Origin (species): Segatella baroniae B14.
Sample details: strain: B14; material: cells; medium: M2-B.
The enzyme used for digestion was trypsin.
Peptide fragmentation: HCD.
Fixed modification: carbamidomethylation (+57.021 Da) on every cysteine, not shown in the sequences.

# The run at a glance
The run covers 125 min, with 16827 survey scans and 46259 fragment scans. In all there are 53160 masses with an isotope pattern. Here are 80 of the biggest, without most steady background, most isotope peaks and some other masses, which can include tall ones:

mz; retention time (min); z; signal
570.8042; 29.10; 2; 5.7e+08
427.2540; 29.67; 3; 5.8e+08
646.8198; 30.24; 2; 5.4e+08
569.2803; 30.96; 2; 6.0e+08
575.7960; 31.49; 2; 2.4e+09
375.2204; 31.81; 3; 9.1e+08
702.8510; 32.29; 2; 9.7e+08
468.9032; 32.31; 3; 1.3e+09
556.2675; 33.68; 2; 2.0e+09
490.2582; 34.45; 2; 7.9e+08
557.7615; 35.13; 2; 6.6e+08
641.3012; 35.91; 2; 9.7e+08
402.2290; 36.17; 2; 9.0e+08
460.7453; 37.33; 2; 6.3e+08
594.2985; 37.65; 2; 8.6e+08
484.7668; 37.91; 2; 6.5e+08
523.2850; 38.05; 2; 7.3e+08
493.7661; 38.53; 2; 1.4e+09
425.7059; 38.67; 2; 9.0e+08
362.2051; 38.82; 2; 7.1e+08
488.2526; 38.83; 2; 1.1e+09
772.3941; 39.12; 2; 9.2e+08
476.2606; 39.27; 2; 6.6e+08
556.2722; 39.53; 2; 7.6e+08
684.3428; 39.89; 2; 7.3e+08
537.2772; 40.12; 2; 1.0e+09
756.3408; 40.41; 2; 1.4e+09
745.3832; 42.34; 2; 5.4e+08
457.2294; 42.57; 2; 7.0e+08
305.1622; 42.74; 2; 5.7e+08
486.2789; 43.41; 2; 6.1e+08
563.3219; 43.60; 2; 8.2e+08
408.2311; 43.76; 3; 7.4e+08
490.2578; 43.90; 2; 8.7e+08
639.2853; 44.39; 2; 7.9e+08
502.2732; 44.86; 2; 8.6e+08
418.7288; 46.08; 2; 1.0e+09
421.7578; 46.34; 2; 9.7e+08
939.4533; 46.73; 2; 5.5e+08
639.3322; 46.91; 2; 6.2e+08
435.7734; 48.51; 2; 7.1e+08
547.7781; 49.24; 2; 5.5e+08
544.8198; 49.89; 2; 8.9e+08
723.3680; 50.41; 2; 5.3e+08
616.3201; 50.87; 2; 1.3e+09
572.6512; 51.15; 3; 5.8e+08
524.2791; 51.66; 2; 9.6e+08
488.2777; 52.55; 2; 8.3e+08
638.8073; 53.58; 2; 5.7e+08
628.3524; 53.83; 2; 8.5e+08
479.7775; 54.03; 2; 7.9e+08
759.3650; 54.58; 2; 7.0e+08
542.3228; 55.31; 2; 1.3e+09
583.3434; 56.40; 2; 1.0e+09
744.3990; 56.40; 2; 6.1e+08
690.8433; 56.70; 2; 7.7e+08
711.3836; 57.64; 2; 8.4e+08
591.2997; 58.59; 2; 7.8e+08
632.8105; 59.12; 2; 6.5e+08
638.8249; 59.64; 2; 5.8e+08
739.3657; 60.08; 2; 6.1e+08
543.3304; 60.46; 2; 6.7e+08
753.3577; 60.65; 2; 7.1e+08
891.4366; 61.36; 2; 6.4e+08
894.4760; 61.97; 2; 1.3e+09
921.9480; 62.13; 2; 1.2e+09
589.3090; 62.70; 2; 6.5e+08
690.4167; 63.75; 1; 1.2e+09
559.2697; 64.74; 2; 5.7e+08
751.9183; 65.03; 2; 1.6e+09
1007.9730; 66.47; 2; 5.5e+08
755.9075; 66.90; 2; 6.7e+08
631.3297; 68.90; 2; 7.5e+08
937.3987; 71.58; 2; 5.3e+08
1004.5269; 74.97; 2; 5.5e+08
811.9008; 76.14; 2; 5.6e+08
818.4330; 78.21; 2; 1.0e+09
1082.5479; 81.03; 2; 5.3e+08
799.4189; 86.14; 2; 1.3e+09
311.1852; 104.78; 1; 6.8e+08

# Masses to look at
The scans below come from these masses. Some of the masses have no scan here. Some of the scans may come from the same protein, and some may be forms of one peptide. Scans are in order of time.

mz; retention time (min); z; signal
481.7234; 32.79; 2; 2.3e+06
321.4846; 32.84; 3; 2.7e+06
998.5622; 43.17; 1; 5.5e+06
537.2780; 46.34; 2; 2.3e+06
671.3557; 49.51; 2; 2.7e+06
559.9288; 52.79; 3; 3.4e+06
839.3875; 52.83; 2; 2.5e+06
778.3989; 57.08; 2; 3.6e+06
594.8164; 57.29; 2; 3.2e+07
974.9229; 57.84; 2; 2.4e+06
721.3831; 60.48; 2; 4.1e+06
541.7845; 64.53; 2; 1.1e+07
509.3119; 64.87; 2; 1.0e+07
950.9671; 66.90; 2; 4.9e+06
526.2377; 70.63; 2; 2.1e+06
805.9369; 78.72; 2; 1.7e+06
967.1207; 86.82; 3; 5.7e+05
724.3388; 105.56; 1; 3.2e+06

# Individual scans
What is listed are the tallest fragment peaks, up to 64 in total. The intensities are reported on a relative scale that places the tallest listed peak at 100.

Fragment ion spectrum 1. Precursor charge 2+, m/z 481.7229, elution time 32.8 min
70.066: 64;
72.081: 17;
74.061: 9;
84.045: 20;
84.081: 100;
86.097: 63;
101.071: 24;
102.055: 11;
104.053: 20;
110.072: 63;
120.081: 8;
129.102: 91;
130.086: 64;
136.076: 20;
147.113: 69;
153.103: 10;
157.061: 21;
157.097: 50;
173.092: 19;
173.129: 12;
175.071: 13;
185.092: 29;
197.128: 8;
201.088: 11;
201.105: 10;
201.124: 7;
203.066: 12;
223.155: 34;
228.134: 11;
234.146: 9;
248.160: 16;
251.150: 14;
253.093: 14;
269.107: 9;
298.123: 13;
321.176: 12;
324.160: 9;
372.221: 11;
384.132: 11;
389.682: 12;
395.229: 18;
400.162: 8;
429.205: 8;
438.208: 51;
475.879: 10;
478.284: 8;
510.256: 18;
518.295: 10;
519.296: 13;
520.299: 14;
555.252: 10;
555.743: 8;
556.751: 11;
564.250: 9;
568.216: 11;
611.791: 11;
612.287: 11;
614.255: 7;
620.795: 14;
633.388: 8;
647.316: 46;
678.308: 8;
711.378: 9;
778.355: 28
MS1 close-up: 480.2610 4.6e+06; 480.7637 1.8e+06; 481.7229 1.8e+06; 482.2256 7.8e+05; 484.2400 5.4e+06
Matches:
* SPMHDFTK - 99%
Protein: Putative Myo-inositol-1-phosphate synthase (PBR_0468, D8DUI8, Segatella baroniae)
Peaks accounted for: 70.066 = P immonium | 74.061 = T immonium | 84.081 = K-NH3 immonium | 104.053 = M immonium | 110.072 = H immonium | 120.081 = F immonium | 129.102 = y1-H2O+ | 130.086 = y1-NH3+ | 147.113 = y1+ | 157.097 = a2+ | 185.092 = b2+ | 248.160 = y2+ | 253.093 = HD internal | 269.107 = MH internal | 298.123 = b3-H2O+ | 324.160 = y5++ | 384.132 = MHD internal | 389.682 = y6++ | 395.229 = y3+ | 400.162 = HDF internal | 429.205 = y7-H2O++ | 438.208 = y7++ | 510.256 = y4+ | 568.216 = b5+ | 647.316 = y5+ | 778.355 = y6+

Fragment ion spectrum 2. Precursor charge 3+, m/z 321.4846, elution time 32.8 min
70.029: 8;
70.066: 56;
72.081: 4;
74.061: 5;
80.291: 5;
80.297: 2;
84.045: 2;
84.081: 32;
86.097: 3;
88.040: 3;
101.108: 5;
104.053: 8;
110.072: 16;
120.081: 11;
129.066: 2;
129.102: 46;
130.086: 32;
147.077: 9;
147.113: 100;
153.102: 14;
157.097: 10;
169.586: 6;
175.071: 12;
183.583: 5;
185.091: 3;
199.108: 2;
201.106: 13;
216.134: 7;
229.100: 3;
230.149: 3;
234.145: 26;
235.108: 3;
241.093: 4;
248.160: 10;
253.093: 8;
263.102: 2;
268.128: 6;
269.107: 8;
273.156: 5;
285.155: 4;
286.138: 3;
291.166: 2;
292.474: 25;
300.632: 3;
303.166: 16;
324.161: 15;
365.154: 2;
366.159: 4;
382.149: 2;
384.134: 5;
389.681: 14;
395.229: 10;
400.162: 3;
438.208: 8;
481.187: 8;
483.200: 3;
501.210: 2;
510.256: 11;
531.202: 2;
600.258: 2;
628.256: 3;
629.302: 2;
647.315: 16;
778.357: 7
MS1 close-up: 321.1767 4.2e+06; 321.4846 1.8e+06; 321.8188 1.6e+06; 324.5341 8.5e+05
The same neutral mass as scan 1, in a different charge state and at about the same time. Shared peaks include that scan's y2+, y3+, y4+, y5+, y5++, y6+, y6++ and y7++.
Matches:
* SPMHDFTK - 99%
Protein: Putative Myo-inositol-1-phosphate synthase (PBR_0468, D8DUI8, Segatella baroniae)
Peaks accounted for: 70.066 = P immonium | 74.061 = y1++ | 84.081 = K-NH3 immonium | 88.040 = D immonium | 101.108 = K immonium | 104.053 = M immonium | 110.072 = H immonium | 120.081 = F immonium | 129.102 = y1-H2O+ | 130.086 = y1-NH3+ | 147.113 = y1+ | 157.097 = a2+ | 185.091 = b2+ | 201.106 = PM-CO internal | 229.100 = PM internal | 230.149 = y2-H2O+ | 235.108 = DF-CO internal | 248.160 = y2+ | 253.093 = HD internal | 263.102 = DF internal | 269.107 = MH internal | 292.474 = y7+++ | 324.161 = y5++ | 366.159 = PMH internal | 384.134 = MHD internal | 389.681 = y6++ | 395.229 = y3+ | 400.162 = HDF internal | 438.208 = y7++ | 481.187 = PMHD internal | 501.210 = HDFT internal | 510.256 = y4+ | 531.202 = MHDF internal | 628.256 = PMHDF internal | 629.302 = y5-H2O+ | 647.315 = y5+ | 778.357 = y6+

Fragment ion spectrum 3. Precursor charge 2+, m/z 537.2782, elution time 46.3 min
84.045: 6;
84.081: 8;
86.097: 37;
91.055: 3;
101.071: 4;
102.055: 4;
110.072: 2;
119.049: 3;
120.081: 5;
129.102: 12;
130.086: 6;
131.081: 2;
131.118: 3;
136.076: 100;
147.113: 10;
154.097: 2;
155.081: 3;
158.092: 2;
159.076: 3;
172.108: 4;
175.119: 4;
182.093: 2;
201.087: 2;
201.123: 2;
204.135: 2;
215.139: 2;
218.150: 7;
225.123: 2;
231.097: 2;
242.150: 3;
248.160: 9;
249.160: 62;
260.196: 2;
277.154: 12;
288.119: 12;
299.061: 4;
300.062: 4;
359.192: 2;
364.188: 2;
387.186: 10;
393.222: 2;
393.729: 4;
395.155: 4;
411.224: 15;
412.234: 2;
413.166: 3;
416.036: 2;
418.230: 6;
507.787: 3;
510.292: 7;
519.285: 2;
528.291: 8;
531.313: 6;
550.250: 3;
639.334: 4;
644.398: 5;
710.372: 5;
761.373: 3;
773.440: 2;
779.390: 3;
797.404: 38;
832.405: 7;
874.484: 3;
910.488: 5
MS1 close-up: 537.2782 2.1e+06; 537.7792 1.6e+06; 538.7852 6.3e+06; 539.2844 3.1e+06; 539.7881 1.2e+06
Matches:
* YLSAEVYTK - 99%
Protein: Glutamate--ammonia ligase (glnA, D8DTI2, Segatella baroniae)
Peaks accounted for: 84.045 = E-H2O immonium | 84.081 = K-NH3 immonium | 86.097 = L/I immonium | 102.055 = E immonium | 129.102 = y1-H2O+ | 130.086 = y1-NH3+ | 131.081 = SA-CO internal | 136.076 = Y immonium | 147.113 = y1+ | 159.076 = SA internal | 201.087 = AE internal | 201.123 = LS internal | 248.160 = y2+ | 249.160 = a2+ | 277.154 = b2+ | 288.119 = SAE internal | 364.188 = b3+ | 387.186 = SAEV internal | 411.224 = y3+ | 510.292 = y4+ | 639.334 = y5+ | 710.372 = y6+ | 779.390 = y7-H2O+ | 797.404 = y7+ | 910.488 = y8+
Probably mixed in: QATELLAEAK [z=2] - 218.150 = y2+ | 418.230 = y4+ | 531.313 = y5+ | 644.398 = y6+ | 773.440 = y7+ | 874.484 = y8+

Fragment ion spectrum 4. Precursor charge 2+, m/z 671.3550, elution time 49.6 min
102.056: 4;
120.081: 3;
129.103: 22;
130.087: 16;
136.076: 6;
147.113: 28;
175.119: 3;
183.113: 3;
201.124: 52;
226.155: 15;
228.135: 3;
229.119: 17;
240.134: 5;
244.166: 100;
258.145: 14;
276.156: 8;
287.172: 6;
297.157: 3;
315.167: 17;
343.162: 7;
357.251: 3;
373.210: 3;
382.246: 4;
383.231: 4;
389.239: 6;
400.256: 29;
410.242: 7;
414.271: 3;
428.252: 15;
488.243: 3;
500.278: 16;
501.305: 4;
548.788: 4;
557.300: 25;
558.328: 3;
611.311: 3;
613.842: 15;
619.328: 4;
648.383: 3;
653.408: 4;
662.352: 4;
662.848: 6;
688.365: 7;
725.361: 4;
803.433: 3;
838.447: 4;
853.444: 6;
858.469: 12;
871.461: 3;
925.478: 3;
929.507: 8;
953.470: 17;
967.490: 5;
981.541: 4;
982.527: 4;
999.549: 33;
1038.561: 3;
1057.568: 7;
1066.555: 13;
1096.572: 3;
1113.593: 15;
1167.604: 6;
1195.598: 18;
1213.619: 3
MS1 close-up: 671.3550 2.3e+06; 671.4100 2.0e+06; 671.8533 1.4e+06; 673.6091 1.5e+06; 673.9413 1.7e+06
Matches:
* DINPVREELEK - 99%
Protein: Putative Myo-inositol-1-phosphate synthase (PBR_0468, D8DUI8, Segatella baroniae)
Peaks accounted for: 102.056 = E immonium | 129.103 = y1-H2O+ | 130.087 = y1-NH3+ | 147.113 = y1+ | 201.124 = a2+ | 228.135 = IN internal | 229.119 = b2+ | 258.145 = y2-H2O+ | 276.156 = y2+ | 315.167 = a3+ | 343.162 = b3+ | 389.239 = y3+ | 500.278 = y8++ | 548.788 = y9-NH3++ | 557.300 = y9++ | 613.842 = y10++ | 662.352 = prec-H2O++ | 662.848 = prec-NH3++ | 803.433 = y6+ | 925.478 = a8+ | 953.470 = b8+ | 981.541 = y8-H2O+ | 982.527 = y8-NH3+ | 999.549 = y8+ | 1038.561 = a9+ | 1066.555 = b9+ | 1096.572 = y9-NH3+ | 1113.593 = y9+ | 1167.604 = a10+ | 1195.598 = b10+

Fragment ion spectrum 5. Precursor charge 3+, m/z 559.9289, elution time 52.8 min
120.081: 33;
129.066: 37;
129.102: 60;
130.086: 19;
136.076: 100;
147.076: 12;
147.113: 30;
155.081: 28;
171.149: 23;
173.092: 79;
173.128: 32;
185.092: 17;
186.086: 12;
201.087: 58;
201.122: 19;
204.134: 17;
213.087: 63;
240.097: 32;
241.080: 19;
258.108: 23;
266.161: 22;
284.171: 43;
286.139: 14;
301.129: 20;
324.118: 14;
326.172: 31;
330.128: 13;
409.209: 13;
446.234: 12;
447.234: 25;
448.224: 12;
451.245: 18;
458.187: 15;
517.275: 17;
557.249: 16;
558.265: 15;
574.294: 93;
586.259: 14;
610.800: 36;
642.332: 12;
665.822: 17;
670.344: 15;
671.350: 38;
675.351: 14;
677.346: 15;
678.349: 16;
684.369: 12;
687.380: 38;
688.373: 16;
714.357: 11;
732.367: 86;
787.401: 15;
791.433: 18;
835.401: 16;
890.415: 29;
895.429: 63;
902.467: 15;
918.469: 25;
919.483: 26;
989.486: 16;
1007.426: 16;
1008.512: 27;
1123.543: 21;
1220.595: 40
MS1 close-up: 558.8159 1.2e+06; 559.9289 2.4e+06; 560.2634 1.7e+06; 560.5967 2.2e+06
Matches:
* AEEQPDLYGDIYHK - 99%
Protein: Putative Myo-inositol-1-phosphate synthase (PBR_0468, D8DUI8, Segatella baroniae)
Peaks accounted for: 129.102 = y1-H2O+ | 130.086 = y1-NH3+ | 136.076 = Y immonium | 147.113 = y1+ | 173.092 = a2+ | 185.092 = PD-CO internal | 201.087 = b2+ | 213.087 = PD internal | 240.097 = EQ-H2O internal | 258.108 = EQ internal | 266.161 = y2-H2O+ | 284.171 = y2+ | 286.139 = GDI internal | 301.129 = YH internal | 326.172 = PDL internal | 330.128 = b3+ | 447.234 = y3+ | 458.187 = b4+ | 610.800 = y10++ | 665.822 = y11-H2O++ | 675.351 = y5+ | 714.357 = y6-H2O+ | 732.367 = y6+ | 895.429 = y7+ | 1008.512 = y8+ | 1123.543 = y9+ | 1220.595 = y10+

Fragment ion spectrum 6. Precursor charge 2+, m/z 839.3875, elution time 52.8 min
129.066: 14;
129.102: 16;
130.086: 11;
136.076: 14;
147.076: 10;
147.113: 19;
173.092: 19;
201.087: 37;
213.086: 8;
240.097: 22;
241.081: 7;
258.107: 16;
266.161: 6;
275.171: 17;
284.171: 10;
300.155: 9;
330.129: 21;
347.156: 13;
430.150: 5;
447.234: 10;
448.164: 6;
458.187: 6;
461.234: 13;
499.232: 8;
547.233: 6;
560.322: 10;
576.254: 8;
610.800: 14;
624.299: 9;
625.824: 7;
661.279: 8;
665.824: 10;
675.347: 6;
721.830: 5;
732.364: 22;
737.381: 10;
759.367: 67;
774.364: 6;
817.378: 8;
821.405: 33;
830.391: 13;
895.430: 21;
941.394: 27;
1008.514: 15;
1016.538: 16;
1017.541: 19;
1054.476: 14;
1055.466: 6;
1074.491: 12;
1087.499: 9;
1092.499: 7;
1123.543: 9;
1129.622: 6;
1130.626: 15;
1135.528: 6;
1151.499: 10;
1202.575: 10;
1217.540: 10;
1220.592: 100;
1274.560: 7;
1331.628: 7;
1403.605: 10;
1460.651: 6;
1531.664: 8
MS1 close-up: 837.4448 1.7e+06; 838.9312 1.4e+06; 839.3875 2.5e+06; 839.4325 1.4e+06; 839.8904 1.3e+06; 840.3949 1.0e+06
The same neutral mass as scan 5, in a different charge state and at about the same time. Recurring here: that scan's y3+, y5+, y6+, y7+, y8+, y9+, y10+ and y10++.
Matches:
* AEEQPDLYGDIYHK - 99%
Protein: Putative Myo-inositol-1-phosphate synthase (PBR_0468, D8DUI8, Segatella baroniae)
Peaks accounted for: 129.102 = y1-H2O+ | 130.086 = y1-NH3+ | 136.076 = Y immonium | 147.113 = y1+ | 173.092 = a2+ | 201.087 = b2+ | 213.086 = PD internal | 240.097 = EQ-H2O internal | 258.107 = EQ internal | 266.161 = y2-H2O+ | 284.171 = y2+ | 330.129 = b3+ | 447.234 = y3+ | 458.187 = b4+ | 560.322 = y4+ | 610.800 = y10++ | 661.279 = PDLYGD internal | 665.824 = y11-H2O++ | 675.347 = y5+ | 732.364 = y6+ | 830.391 = prec-H2O++ | 895.430 = y7+ | 1008.514 = y8+ | 1123.543 = y9+ | 1202.575 = y10-H2O+ | 1220.592 = y10+ | 1331.628 = y11-NH3+ | 1531.664 = b13+

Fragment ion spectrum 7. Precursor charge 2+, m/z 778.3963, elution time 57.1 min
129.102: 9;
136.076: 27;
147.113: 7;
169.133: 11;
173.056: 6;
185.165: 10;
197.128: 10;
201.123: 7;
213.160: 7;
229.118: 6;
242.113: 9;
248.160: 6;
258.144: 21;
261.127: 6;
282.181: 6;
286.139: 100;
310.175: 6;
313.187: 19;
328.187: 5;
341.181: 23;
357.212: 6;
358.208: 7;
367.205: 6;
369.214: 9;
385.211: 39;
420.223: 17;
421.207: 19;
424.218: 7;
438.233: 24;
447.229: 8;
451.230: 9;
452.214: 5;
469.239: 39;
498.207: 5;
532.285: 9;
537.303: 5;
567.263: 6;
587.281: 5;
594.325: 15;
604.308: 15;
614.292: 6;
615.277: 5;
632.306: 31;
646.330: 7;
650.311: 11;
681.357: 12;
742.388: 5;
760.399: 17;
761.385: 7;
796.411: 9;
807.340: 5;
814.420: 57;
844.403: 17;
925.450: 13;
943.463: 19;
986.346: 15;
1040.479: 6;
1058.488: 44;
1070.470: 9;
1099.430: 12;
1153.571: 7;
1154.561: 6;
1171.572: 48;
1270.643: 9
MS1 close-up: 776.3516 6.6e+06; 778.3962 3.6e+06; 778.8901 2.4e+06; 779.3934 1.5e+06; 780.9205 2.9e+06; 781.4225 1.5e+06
Matches:
* DGLVLDEPANFHTK - 90%
Protein: Putative Myo-inositol-1-phosphate synthase (PBR_0468, D8DUI8, Segatella baroniae)
Peaks accounted for: 129.102 = y1-H2O+ | 147.113 = y1+ | 173.056 = b2+ | 185.165 = LV-CO internal | 201.123 = LD-CO internal | 213.160 = LV internal | 229.118 = LD internal | 248.160 = y2+ | 258.144 = a3+ | 286.139 = b3+ | 328.187 = VLD internal | 357.212 = a4+ | 367.205 = y3-H2O+ | 385.211 = b4+ | 532.285 = y4+ | 567.263 = PANFH internal | 646.330 = y5+ | 796.411 = y7-H2O+ | 814.420 = y7+ | 925.450 = y8-H2O+ | 943.463 = y8+ | 1040.479 = y9-H2O+ | 1058.488 = y9+ | 1171.572 = b11+ | 1270.643 = y11+

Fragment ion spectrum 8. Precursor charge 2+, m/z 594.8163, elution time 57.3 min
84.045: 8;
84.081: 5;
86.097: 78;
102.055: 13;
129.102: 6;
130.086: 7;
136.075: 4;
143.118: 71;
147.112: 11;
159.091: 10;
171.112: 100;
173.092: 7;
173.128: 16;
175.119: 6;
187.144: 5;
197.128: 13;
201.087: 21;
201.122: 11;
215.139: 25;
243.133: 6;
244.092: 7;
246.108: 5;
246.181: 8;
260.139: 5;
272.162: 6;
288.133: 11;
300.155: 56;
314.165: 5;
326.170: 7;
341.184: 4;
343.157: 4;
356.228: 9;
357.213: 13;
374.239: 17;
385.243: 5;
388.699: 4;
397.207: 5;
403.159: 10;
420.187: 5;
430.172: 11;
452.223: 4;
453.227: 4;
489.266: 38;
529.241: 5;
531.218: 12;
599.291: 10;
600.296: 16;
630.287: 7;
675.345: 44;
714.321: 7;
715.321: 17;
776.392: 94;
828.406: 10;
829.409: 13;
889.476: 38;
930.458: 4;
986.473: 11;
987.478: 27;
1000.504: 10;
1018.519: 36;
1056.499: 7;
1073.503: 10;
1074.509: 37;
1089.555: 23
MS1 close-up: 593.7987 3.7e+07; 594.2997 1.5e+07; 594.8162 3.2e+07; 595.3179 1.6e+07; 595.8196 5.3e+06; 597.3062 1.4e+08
Matches:
* LEMAAEIANVK - 25%
Protein: ABC transporter, ATP-binding protein (PBR_0801, D8E0H6, Segatella baroniae), if the peptide is right
Peaks accounted for: 84.045 = E-H2O immonium | 84.081 = K-NH3 immonium | 86.097 = L/I immonium | 102.055 = E immonium | 129.102 = y1-H2O+ | 130.086 = y1-NH3+ | 147.112 = y1+ | 215.139 = a2+ | 243.133 = b2+ | 246.181 = y2+ | 829.409 = b8+

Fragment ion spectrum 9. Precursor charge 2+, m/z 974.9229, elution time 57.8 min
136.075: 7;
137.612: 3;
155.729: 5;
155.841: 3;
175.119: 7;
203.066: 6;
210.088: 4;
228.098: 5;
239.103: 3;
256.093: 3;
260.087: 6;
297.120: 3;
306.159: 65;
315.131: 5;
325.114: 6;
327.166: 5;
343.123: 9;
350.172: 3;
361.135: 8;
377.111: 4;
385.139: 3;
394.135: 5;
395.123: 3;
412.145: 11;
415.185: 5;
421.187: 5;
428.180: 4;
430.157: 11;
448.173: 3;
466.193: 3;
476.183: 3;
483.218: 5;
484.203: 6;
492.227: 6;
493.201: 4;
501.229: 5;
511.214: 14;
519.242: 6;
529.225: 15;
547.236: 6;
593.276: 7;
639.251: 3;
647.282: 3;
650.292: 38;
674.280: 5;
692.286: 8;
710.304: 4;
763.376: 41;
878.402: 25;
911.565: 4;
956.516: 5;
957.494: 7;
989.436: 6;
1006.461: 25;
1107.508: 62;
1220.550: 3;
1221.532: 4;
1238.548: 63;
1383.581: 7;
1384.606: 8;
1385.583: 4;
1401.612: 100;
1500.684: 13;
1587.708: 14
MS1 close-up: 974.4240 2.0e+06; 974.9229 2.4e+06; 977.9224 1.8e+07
Matches: no confident match

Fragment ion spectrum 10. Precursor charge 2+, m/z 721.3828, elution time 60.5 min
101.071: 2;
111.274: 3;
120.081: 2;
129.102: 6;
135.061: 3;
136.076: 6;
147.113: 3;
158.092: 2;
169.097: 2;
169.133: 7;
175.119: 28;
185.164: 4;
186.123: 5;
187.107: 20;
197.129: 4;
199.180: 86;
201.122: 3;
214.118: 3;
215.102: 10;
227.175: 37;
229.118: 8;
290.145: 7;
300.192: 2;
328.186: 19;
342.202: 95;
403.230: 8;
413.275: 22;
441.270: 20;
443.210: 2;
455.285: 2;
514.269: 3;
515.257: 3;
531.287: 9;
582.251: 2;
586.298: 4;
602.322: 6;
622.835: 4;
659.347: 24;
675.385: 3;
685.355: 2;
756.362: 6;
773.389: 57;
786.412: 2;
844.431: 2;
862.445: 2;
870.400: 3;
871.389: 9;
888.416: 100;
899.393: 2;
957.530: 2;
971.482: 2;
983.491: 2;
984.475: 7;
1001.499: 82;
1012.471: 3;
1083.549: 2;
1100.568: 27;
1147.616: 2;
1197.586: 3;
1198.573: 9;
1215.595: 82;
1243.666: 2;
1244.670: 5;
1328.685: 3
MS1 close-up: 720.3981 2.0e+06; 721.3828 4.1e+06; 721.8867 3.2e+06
Matches:
* LIDVIDNGAQLDR - 99%
Protein: Glutamate--ammonia ligase (glnA, D8DTI2, Segatella baroniae)
Peaks accounted for: 101.071 = Q immonium | 158.092 = y1-NH3+ | 175.119 = y1+ | 187.107 = DV-CO internal | 199.180 = a2+ | 201.122 = ID-CO internal | 215.102 = DV internal | 227.175 = b2+ | 229.118 = ID internal | 290.145 = y2+ | 328.186 = IDV internal | 342.202 = b3+ | 403.230 = y3+ | 413.275 = a4+ | 441.270 = b4+ | 443.210 = DVID internal | 531.287 = y4+ | 602.322 = y5+ | 659.347 = y6+ | 756.362 = y7-NH3+ | 773.389 = y7+ | 870.400 = y8-H2O+ | 871.389 = y8-NH3+ | 888.416 = y8+ | 983.491 = y9-H2O+ | 984.475 = y9-NH3+ | 1001.499 = y9+ | 1083.549 = y10-NH3+ | 1100.568 = y10+ | 1197.586 = y11-H2O+ | 1198.573 = y11-NH3+ | 1215.595 = y11+ | 1328.685 = y12+

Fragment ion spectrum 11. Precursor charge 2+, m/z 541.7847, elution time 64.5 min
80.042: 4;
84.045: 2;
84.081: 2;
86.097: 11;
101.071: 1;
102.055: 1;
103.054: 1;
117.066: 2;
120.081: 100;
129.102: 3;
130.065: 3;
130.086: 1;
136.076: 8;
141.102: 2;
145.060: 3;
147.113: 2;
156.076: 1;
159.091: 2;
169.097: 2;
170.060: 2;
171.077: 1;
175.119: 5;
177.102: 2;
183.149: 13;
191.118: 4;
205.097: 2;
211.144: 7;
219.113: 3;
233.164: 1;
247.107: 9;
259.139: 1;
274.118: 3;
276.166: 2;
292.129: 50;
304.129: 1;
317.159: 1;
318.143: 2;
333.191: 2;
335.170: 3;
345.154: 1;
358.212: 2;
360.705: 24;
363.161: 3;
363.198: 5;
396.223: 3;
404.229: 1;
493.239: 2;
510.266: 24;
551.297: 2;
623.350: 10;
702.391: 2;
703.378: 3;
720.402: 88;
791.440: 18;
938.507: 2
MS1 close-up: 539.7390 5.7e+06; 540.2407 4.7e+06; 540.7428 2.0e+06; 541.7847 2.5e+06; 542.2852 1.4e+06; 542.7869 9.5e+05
Matches:
* SGFAPIFSTR - 99%
Protein: Putative Myo-inositol-1-phosphate synthase (PBR_0468, D8DUI8, Segatella baroniae)
Peaks accounted for: 86.097 = L/I immonium | 117.066 = a2+ | 120.081 = F immonium | 141.102 = AP-CO internal | 145.060 = b2+ | 169.097 = AP internal | 175.119 = y1+ | 177.102 = GF-CO internal | 183.149 = PI-CO internal | 191.118 = FA-CO internal | 205.097 = GF internal | 211.144 = PI internal | 219.113 = FA internal | 259.139 = y2-NH3+ | 274.118 = b3-H2O+ | 276.166 = y2+ | 292.129 = b3+ | 335.170 = a4+ | 345.154 = b4-H2O+ | 358.212 = PIF internal | 360.705 = y6++ | 363.161 = b4+ | 363.198 = y3+ | 396.223 = y7++ | 493.239 = y4-NH3+ | 510.266 = y4+ | 623.350 = y5+ | 702.391 = y6-H2O+ | 703.378 = y6-NH3+ | 720.402 = y6+ | 791.440 = y7+ | 938.507 = y8+

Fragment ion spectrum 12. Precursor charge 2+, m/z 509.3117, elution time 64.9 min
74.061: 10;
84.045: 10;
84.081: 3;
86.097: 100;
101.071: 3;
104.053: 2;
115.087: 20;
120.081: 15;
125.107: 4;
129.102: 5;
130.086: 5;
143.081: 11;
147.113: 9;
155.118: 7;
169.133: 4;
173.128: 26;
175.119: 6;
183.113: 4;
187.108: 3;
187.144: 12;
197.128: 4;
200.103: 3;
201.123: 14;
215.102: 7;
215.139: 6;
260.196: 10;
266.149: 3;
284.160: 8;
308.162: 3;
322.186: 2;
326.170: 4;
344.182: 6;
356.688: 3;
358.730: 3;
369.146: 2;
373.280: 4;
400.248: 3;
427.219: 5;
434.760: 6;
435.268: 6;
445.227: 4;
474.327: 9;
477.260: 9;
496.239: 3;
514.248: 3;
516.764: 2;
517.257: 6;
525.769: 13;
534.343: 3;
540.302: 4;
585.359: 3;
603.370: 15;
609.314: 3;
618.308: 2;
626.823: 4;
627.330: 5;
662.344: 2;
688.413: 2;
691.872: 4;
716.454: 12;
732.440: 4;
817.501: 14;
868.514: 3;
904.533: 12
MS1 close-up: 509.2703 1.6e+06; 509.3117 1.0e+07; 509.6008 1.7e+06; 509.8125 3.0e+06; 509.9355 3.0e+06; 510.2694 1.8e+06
Matches:
* LSTLETILK - 99%
Protein: Putative Myo-inositol-1-phosphate synthase (PBR_0468, D8DUI8, Segatella baroniae)
Peaks accounted for: 74.061 = T immonium | 84.045 = E-H2O immonium | 84.081 = K-NH3 immonium | 86.097 = L/I immonium | 129.102 = y1-H2O+ | 130.086 = y1-NH3+ | 147.113 = y1+ | 173.128 = a2+ | 183.113 = b2-H2O+ | 187.144 = TL-CO internal | 197.128 = TL-H2O internal | 201.123 = b2+ | 215.139 = TL internal | 260.196 = y2+ | 284.160 = b3-H2O+ | 326.170 = TLE-H2O internal | 344.182 = TLE internal | 358.730 = y6++ | 373.280 = y3+ | 400.248 = y7-H2O++ | 445.227 = TLET internal | 474.327 = y4+ | 585.359 = y5-H2O+ | 603.370 = y5+ | 627.330 = b6-H2O+ | 716.454 = y6+ | 817.501 = y7+ | 904.533 = y8+

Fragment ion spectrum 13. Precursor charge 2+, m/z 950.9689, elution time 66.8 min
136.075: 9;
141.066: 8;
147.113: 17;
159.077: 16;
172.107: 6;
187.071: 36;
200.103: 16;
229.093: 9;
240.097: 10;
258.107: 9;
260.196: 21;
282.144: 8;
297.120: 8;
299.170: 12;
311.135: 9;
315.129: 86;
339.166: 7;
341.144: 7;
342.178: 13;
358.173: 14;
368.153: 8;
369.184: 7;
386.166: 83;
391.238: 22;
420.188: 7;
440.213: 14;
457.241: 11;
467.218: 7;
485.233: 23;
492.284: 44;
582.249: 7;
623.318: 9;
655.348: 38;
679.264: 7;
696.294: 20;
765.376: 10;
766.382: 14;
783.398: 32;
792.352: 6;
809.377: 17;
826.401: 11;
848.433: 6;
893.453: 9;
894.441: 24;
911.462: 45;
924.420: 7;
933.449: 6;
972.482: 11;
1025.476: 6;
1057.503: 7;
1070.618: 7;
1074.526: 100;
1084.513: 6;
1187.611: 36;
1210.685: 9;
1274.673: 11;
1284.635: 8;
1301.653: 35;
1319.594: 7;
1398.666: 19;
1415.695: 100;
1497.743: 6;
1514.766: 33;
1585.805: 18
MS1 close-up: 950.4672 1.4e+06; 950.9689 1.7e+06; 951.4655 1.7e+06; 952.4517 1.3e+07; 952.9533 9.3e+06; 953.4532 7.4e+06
Matches:
* GEQAVNNLYQQYTMLK as its M+1 isotope - 99%
Protein: Putative Myo-inositol-1-phosphate synthase (PBR_0468, D8DUI8, Segatella baroniae)
Peaks accounted for: 136.075 = Y immonium | 147.113 = y1+ | 159.077 = a2+ | 172.107 = QA-CO internal | 187.071 = b2+ | 200.103 = QA internal | 229.093 = NN internal | 240.097 = EQ-H2O internal | 258.107 = EQ internal | 260.196 = y2+ | 297.120 = b3-H2O+ | 299.170 = QAV internal | 315.129 = b3+ | 342.178 = NNL internal | 358.173 = a4+ | 368.153 = b4-H2O+ | 386.166 = b4+ | 391.238 = y3+ | 420.188 = YQQ internal | 457.241 = a5+ | 485.233 = b5+ | 492.284 = y4+ | 582.249 = b6-NH3+ | 655.348 = y5+ | 696.294 = b7-NH3+ | 766.382 = y6-NH3+ | 783.398 = y6+ | 809.377 = b8-NH3+ | 826.401 = b8+ | 848.433 = y14-H2O++ | 893.453 = y7-H2O+ | 894.441 = y7-NH3+ | 911.462 = y7+ | 1057.503 = y8-NH3+ | 1074.526 = y8+ | 1187.611 = y9+ | 1284.635 = y10-NH3+ | 1301.653 = y10+ | 1398.666 = y11-NH3+ | 1415.695 = y11+ | 1497.743 = y12-NH3+ | 1514.766 = y12+ | 1585.805 = y13+

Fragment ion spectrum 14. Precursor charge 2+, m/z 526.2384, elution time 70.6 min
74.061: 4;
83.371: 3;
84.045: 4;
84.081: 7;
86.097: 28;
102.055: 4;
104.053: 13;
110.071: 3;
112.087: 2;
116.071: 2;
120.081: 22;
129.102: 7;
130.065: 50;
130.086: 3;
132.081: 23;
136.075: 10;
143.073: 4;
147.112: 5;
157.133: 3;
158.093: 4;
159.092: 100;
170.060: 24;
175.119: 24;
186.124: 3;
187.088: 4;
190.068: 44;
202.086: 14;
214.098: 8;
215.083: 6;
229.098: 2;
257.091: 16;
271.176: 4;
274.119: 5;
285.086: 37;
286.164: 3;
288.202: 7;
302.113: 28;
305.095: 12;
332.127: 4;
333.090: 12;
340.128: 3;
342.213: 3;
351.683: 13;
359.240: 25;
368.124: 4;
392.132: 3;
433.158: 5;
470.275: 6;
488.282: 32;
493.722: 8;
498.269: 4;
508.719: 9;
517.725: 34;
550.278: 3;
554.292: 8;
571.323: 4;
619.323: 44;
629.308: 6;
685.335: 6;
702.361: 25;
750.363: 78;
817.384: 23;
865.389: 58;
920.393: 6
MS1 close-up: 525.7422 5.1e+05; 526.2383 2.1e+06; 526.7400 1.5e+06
Matches:
* WDMMEALR - 99%
Protein: Putative Myo-inositol-1-phosphate synthase (PBR_0468, D8DUI8, Segatella baroniae)
Peaks accounted for: 84.045 = E-H2O immonium | 86.097 = L/I immonium | 102.055 = E immonium | 104.053 = M immonium | 112.087 = R-NH3 immonium | 158.093 = y1-NH3+ | 159.092 = W immonium | 175.119 = y1+ | 271.176 = y2-NH3+ | 274.119 = a2+ | 288.202 = y2+ | 302.113 = b2+ | 332.127 = MEA internal | 342.213 = y3-NH3+ | 359.240 = y3+ | 392.132 = MME internal | 433.158 = b3+ | 470.275 = y4-H2O+ | 488.282 = y4+ | 517.725 = prec-NH3++ | 619.323 = y5+ | 750.363 = y6+ | 865.389 = y7+

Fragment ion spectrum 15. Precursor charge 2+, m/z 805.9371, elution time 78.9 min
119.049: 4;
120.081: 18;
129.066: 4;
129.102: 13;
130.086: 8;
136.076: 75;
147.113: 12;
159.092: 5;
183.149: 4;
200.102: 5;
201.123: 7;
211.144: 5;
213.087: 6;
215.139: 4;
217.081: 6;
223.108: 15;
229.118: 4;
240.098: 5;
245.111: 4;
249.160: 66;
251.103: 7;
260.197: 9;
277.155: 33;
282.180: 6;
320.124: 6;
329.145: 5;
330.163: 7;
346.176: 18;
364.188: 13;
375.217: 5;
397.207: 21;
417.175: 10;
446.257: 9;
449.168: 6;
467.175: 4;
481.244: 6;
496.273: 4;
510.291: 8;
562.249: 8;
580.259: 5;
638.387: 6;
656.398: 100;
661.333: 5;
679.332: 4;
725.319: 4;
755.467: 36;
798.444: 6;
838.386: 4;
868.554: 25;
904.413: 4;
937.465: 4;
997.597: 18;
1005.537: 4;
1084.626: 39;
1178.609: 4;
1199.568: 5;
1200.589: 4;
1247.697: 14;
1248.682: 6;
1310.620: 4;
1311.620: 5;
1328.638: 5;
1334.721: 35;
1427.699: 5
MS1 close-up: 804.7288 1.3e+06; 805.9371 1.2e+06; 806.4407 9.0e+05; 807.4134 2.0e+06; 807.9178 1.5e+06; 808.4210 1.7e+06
Matches:
* YLSYSEIVPLADLK - 99%
Protein: Putative Myo-inositol-1-phosphate synthase (PBR_0468, D8DUI8, Segatella baroniae)
Peaks accounted for: 129.102 = y1-H2O+ | 130.086 = y1-NH3+ | 136.076 = Y immonium | 147.113 = y1+ | 183.149 = PL-CO internal | 201.123 = LS internal | 211.144 = PL internal | 217.081 = SE internal | 223.108 = SY-CO internal | 229.118 = DL internal | 249.160 = a2+ | 251.103 = SY internal | 260.197 = y2+ | 277.155 = b2+ | 282.180 = PLA internal | 346.176 = b3-H2O+ | 364.188 = b3+ | 397.207 = PLAD internal | 446.257 = y4+ | 467.175 = SYSE internal | 510.291 = PLADL internal | 638.387 = y6-H2O+ | 656.398 = y6+ | 725.319 = b6-H2O+ | 755.467 = y7+ | 868.554 = y8+ | 937.465 = b8-H2O+ | 997.597 = y9+ | 1084.626 = y10+ | 1247.697 = y11+ | 1334.721 = y12+

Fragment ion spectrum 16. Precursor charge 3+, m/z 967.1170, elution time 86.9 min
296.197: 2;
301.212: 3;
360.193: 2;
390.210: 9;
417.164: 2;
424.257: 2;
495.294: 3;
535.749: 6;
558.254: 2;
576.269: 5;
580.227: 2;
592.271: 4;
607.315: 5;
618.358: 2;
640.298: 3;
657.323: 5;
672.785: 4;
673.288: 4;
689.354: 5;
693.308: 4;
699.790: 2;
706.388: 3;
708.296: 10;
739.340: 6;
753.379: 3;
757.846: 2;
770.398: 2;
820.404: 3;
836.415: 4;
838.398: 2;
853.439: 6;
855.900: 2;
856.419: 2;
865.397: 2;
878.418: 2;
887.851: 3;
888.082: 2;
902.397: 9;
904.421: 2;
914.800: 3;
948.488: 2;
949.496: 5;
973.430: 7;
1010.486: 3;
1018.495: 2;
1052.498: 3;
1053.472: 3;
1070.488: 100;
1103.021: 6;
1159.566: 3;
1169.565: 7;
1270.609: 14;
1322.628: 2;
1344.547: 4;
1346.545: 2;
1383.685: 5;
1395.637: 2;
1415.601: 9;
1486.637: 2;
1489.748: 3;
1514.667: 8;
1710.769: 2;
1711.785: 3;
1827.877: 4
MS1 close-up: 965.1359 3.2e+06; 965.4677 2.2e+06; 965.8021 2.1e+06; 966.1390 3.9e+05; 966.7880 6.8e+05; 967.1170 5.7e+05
Matches:
* RFPFFRQSDAMMCGITCLQMICK as its M+2 isotope - 60%
Protein: ABC transporter, ATP-binding protein (PBR_0801, D8E0H6, Segatella baroniae), if the peptide is right
Peaks accounted for: 757.846 = b12++ | 973.430 = b16++ | 1053.472 = y8+ | 1383.685 = b11+ | 1514.667 = y12+

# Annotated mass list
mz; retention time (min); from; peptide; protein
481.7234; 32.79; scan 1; SPMHDFTK; Putative Myo-inositol-1-phosphate synthase (D8DUI8)
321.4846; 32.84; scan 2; SPMHDFTK; Putative Myo-inositol-1-phosphate synthase (D8DUI8)
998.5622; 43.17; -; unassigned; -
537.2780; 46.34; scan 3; YLSAEVYTK; glnA
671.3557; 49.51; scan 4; DINPVREELEK; Putative Myo-inositol-1-phosphate synthase (D8DUI8)
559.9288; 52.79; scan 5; AEEQPDLYGDIYHK; Putative Myo-inositol-1-phosphate synthase (D8DUI8)
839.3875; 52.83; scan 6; AEEQPDLYGDIYHK; Putative Myo-inositol-1-phosphate synthase (D8DUI8)
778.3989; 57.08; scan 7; DGLVLDEPANFHTK; Putative Myo-inositol-1-phosphate synthase (D8DUI8)
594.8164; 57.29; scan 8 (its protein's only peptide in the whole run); LEMAAEIANVK (only a guess); ABC transporter, ATP-binding protein (D8E0H6), if the peptide is right (rests on one peptide)
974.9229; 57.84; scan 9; unassigned; -
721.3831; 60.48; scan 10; LIDVIDNGAQLDR; glnA
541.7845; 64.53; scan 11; SGFAPIFSTR; Putative Myo-inositol-1-phosphate synthase (D8DUI8)
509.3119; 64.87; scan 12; LSTLETILK; Putative Myo-inositol-1-phosphate synthase (D8DUI8)
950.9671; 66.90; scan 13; GEQAVNNLYQQYTMLK as its M+1 isotope; Putative Myo-inositol-1-phosphate synthase (D8DUI8)
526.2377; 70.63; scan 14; WDMMEALR; Putative Myo-inositol-1-phosphate synthase (D8DUI8)
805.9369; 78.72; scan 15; YLSYSEIVPLADLK; Putative Myo-inositol-1-phosphate synthase (D8DUI8)
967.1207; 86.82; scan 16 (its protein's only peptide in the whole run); RFPFFRQSDAMMCGITCLQMICK as its M+2 isotope (uncertain); ABC transporter, ATP-binding protein (D8E0H6), if the peptide is right (rests on one peptide)
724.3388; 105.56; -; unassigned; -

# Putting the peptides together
- Scans 1, 2, 4, 5, 6, 7, 11, 12, 13, 14 and 15: 9 peptides of Putative Myo-inositol-1-phosphate synthase (PBR_0468, D8DUI8, Segatella baroniae). These scans cover residues 61-74, 102-112, 140-147, 255-264, 281-294, 299-321 and 396-419 of its 435 residues.
- Scans 3 and 10: 2 peptides of Glutamate--ammonia ligase (glnA, D8DTI2, Segatella baroniae). These scans cover residues 44-65 of its 729 residues.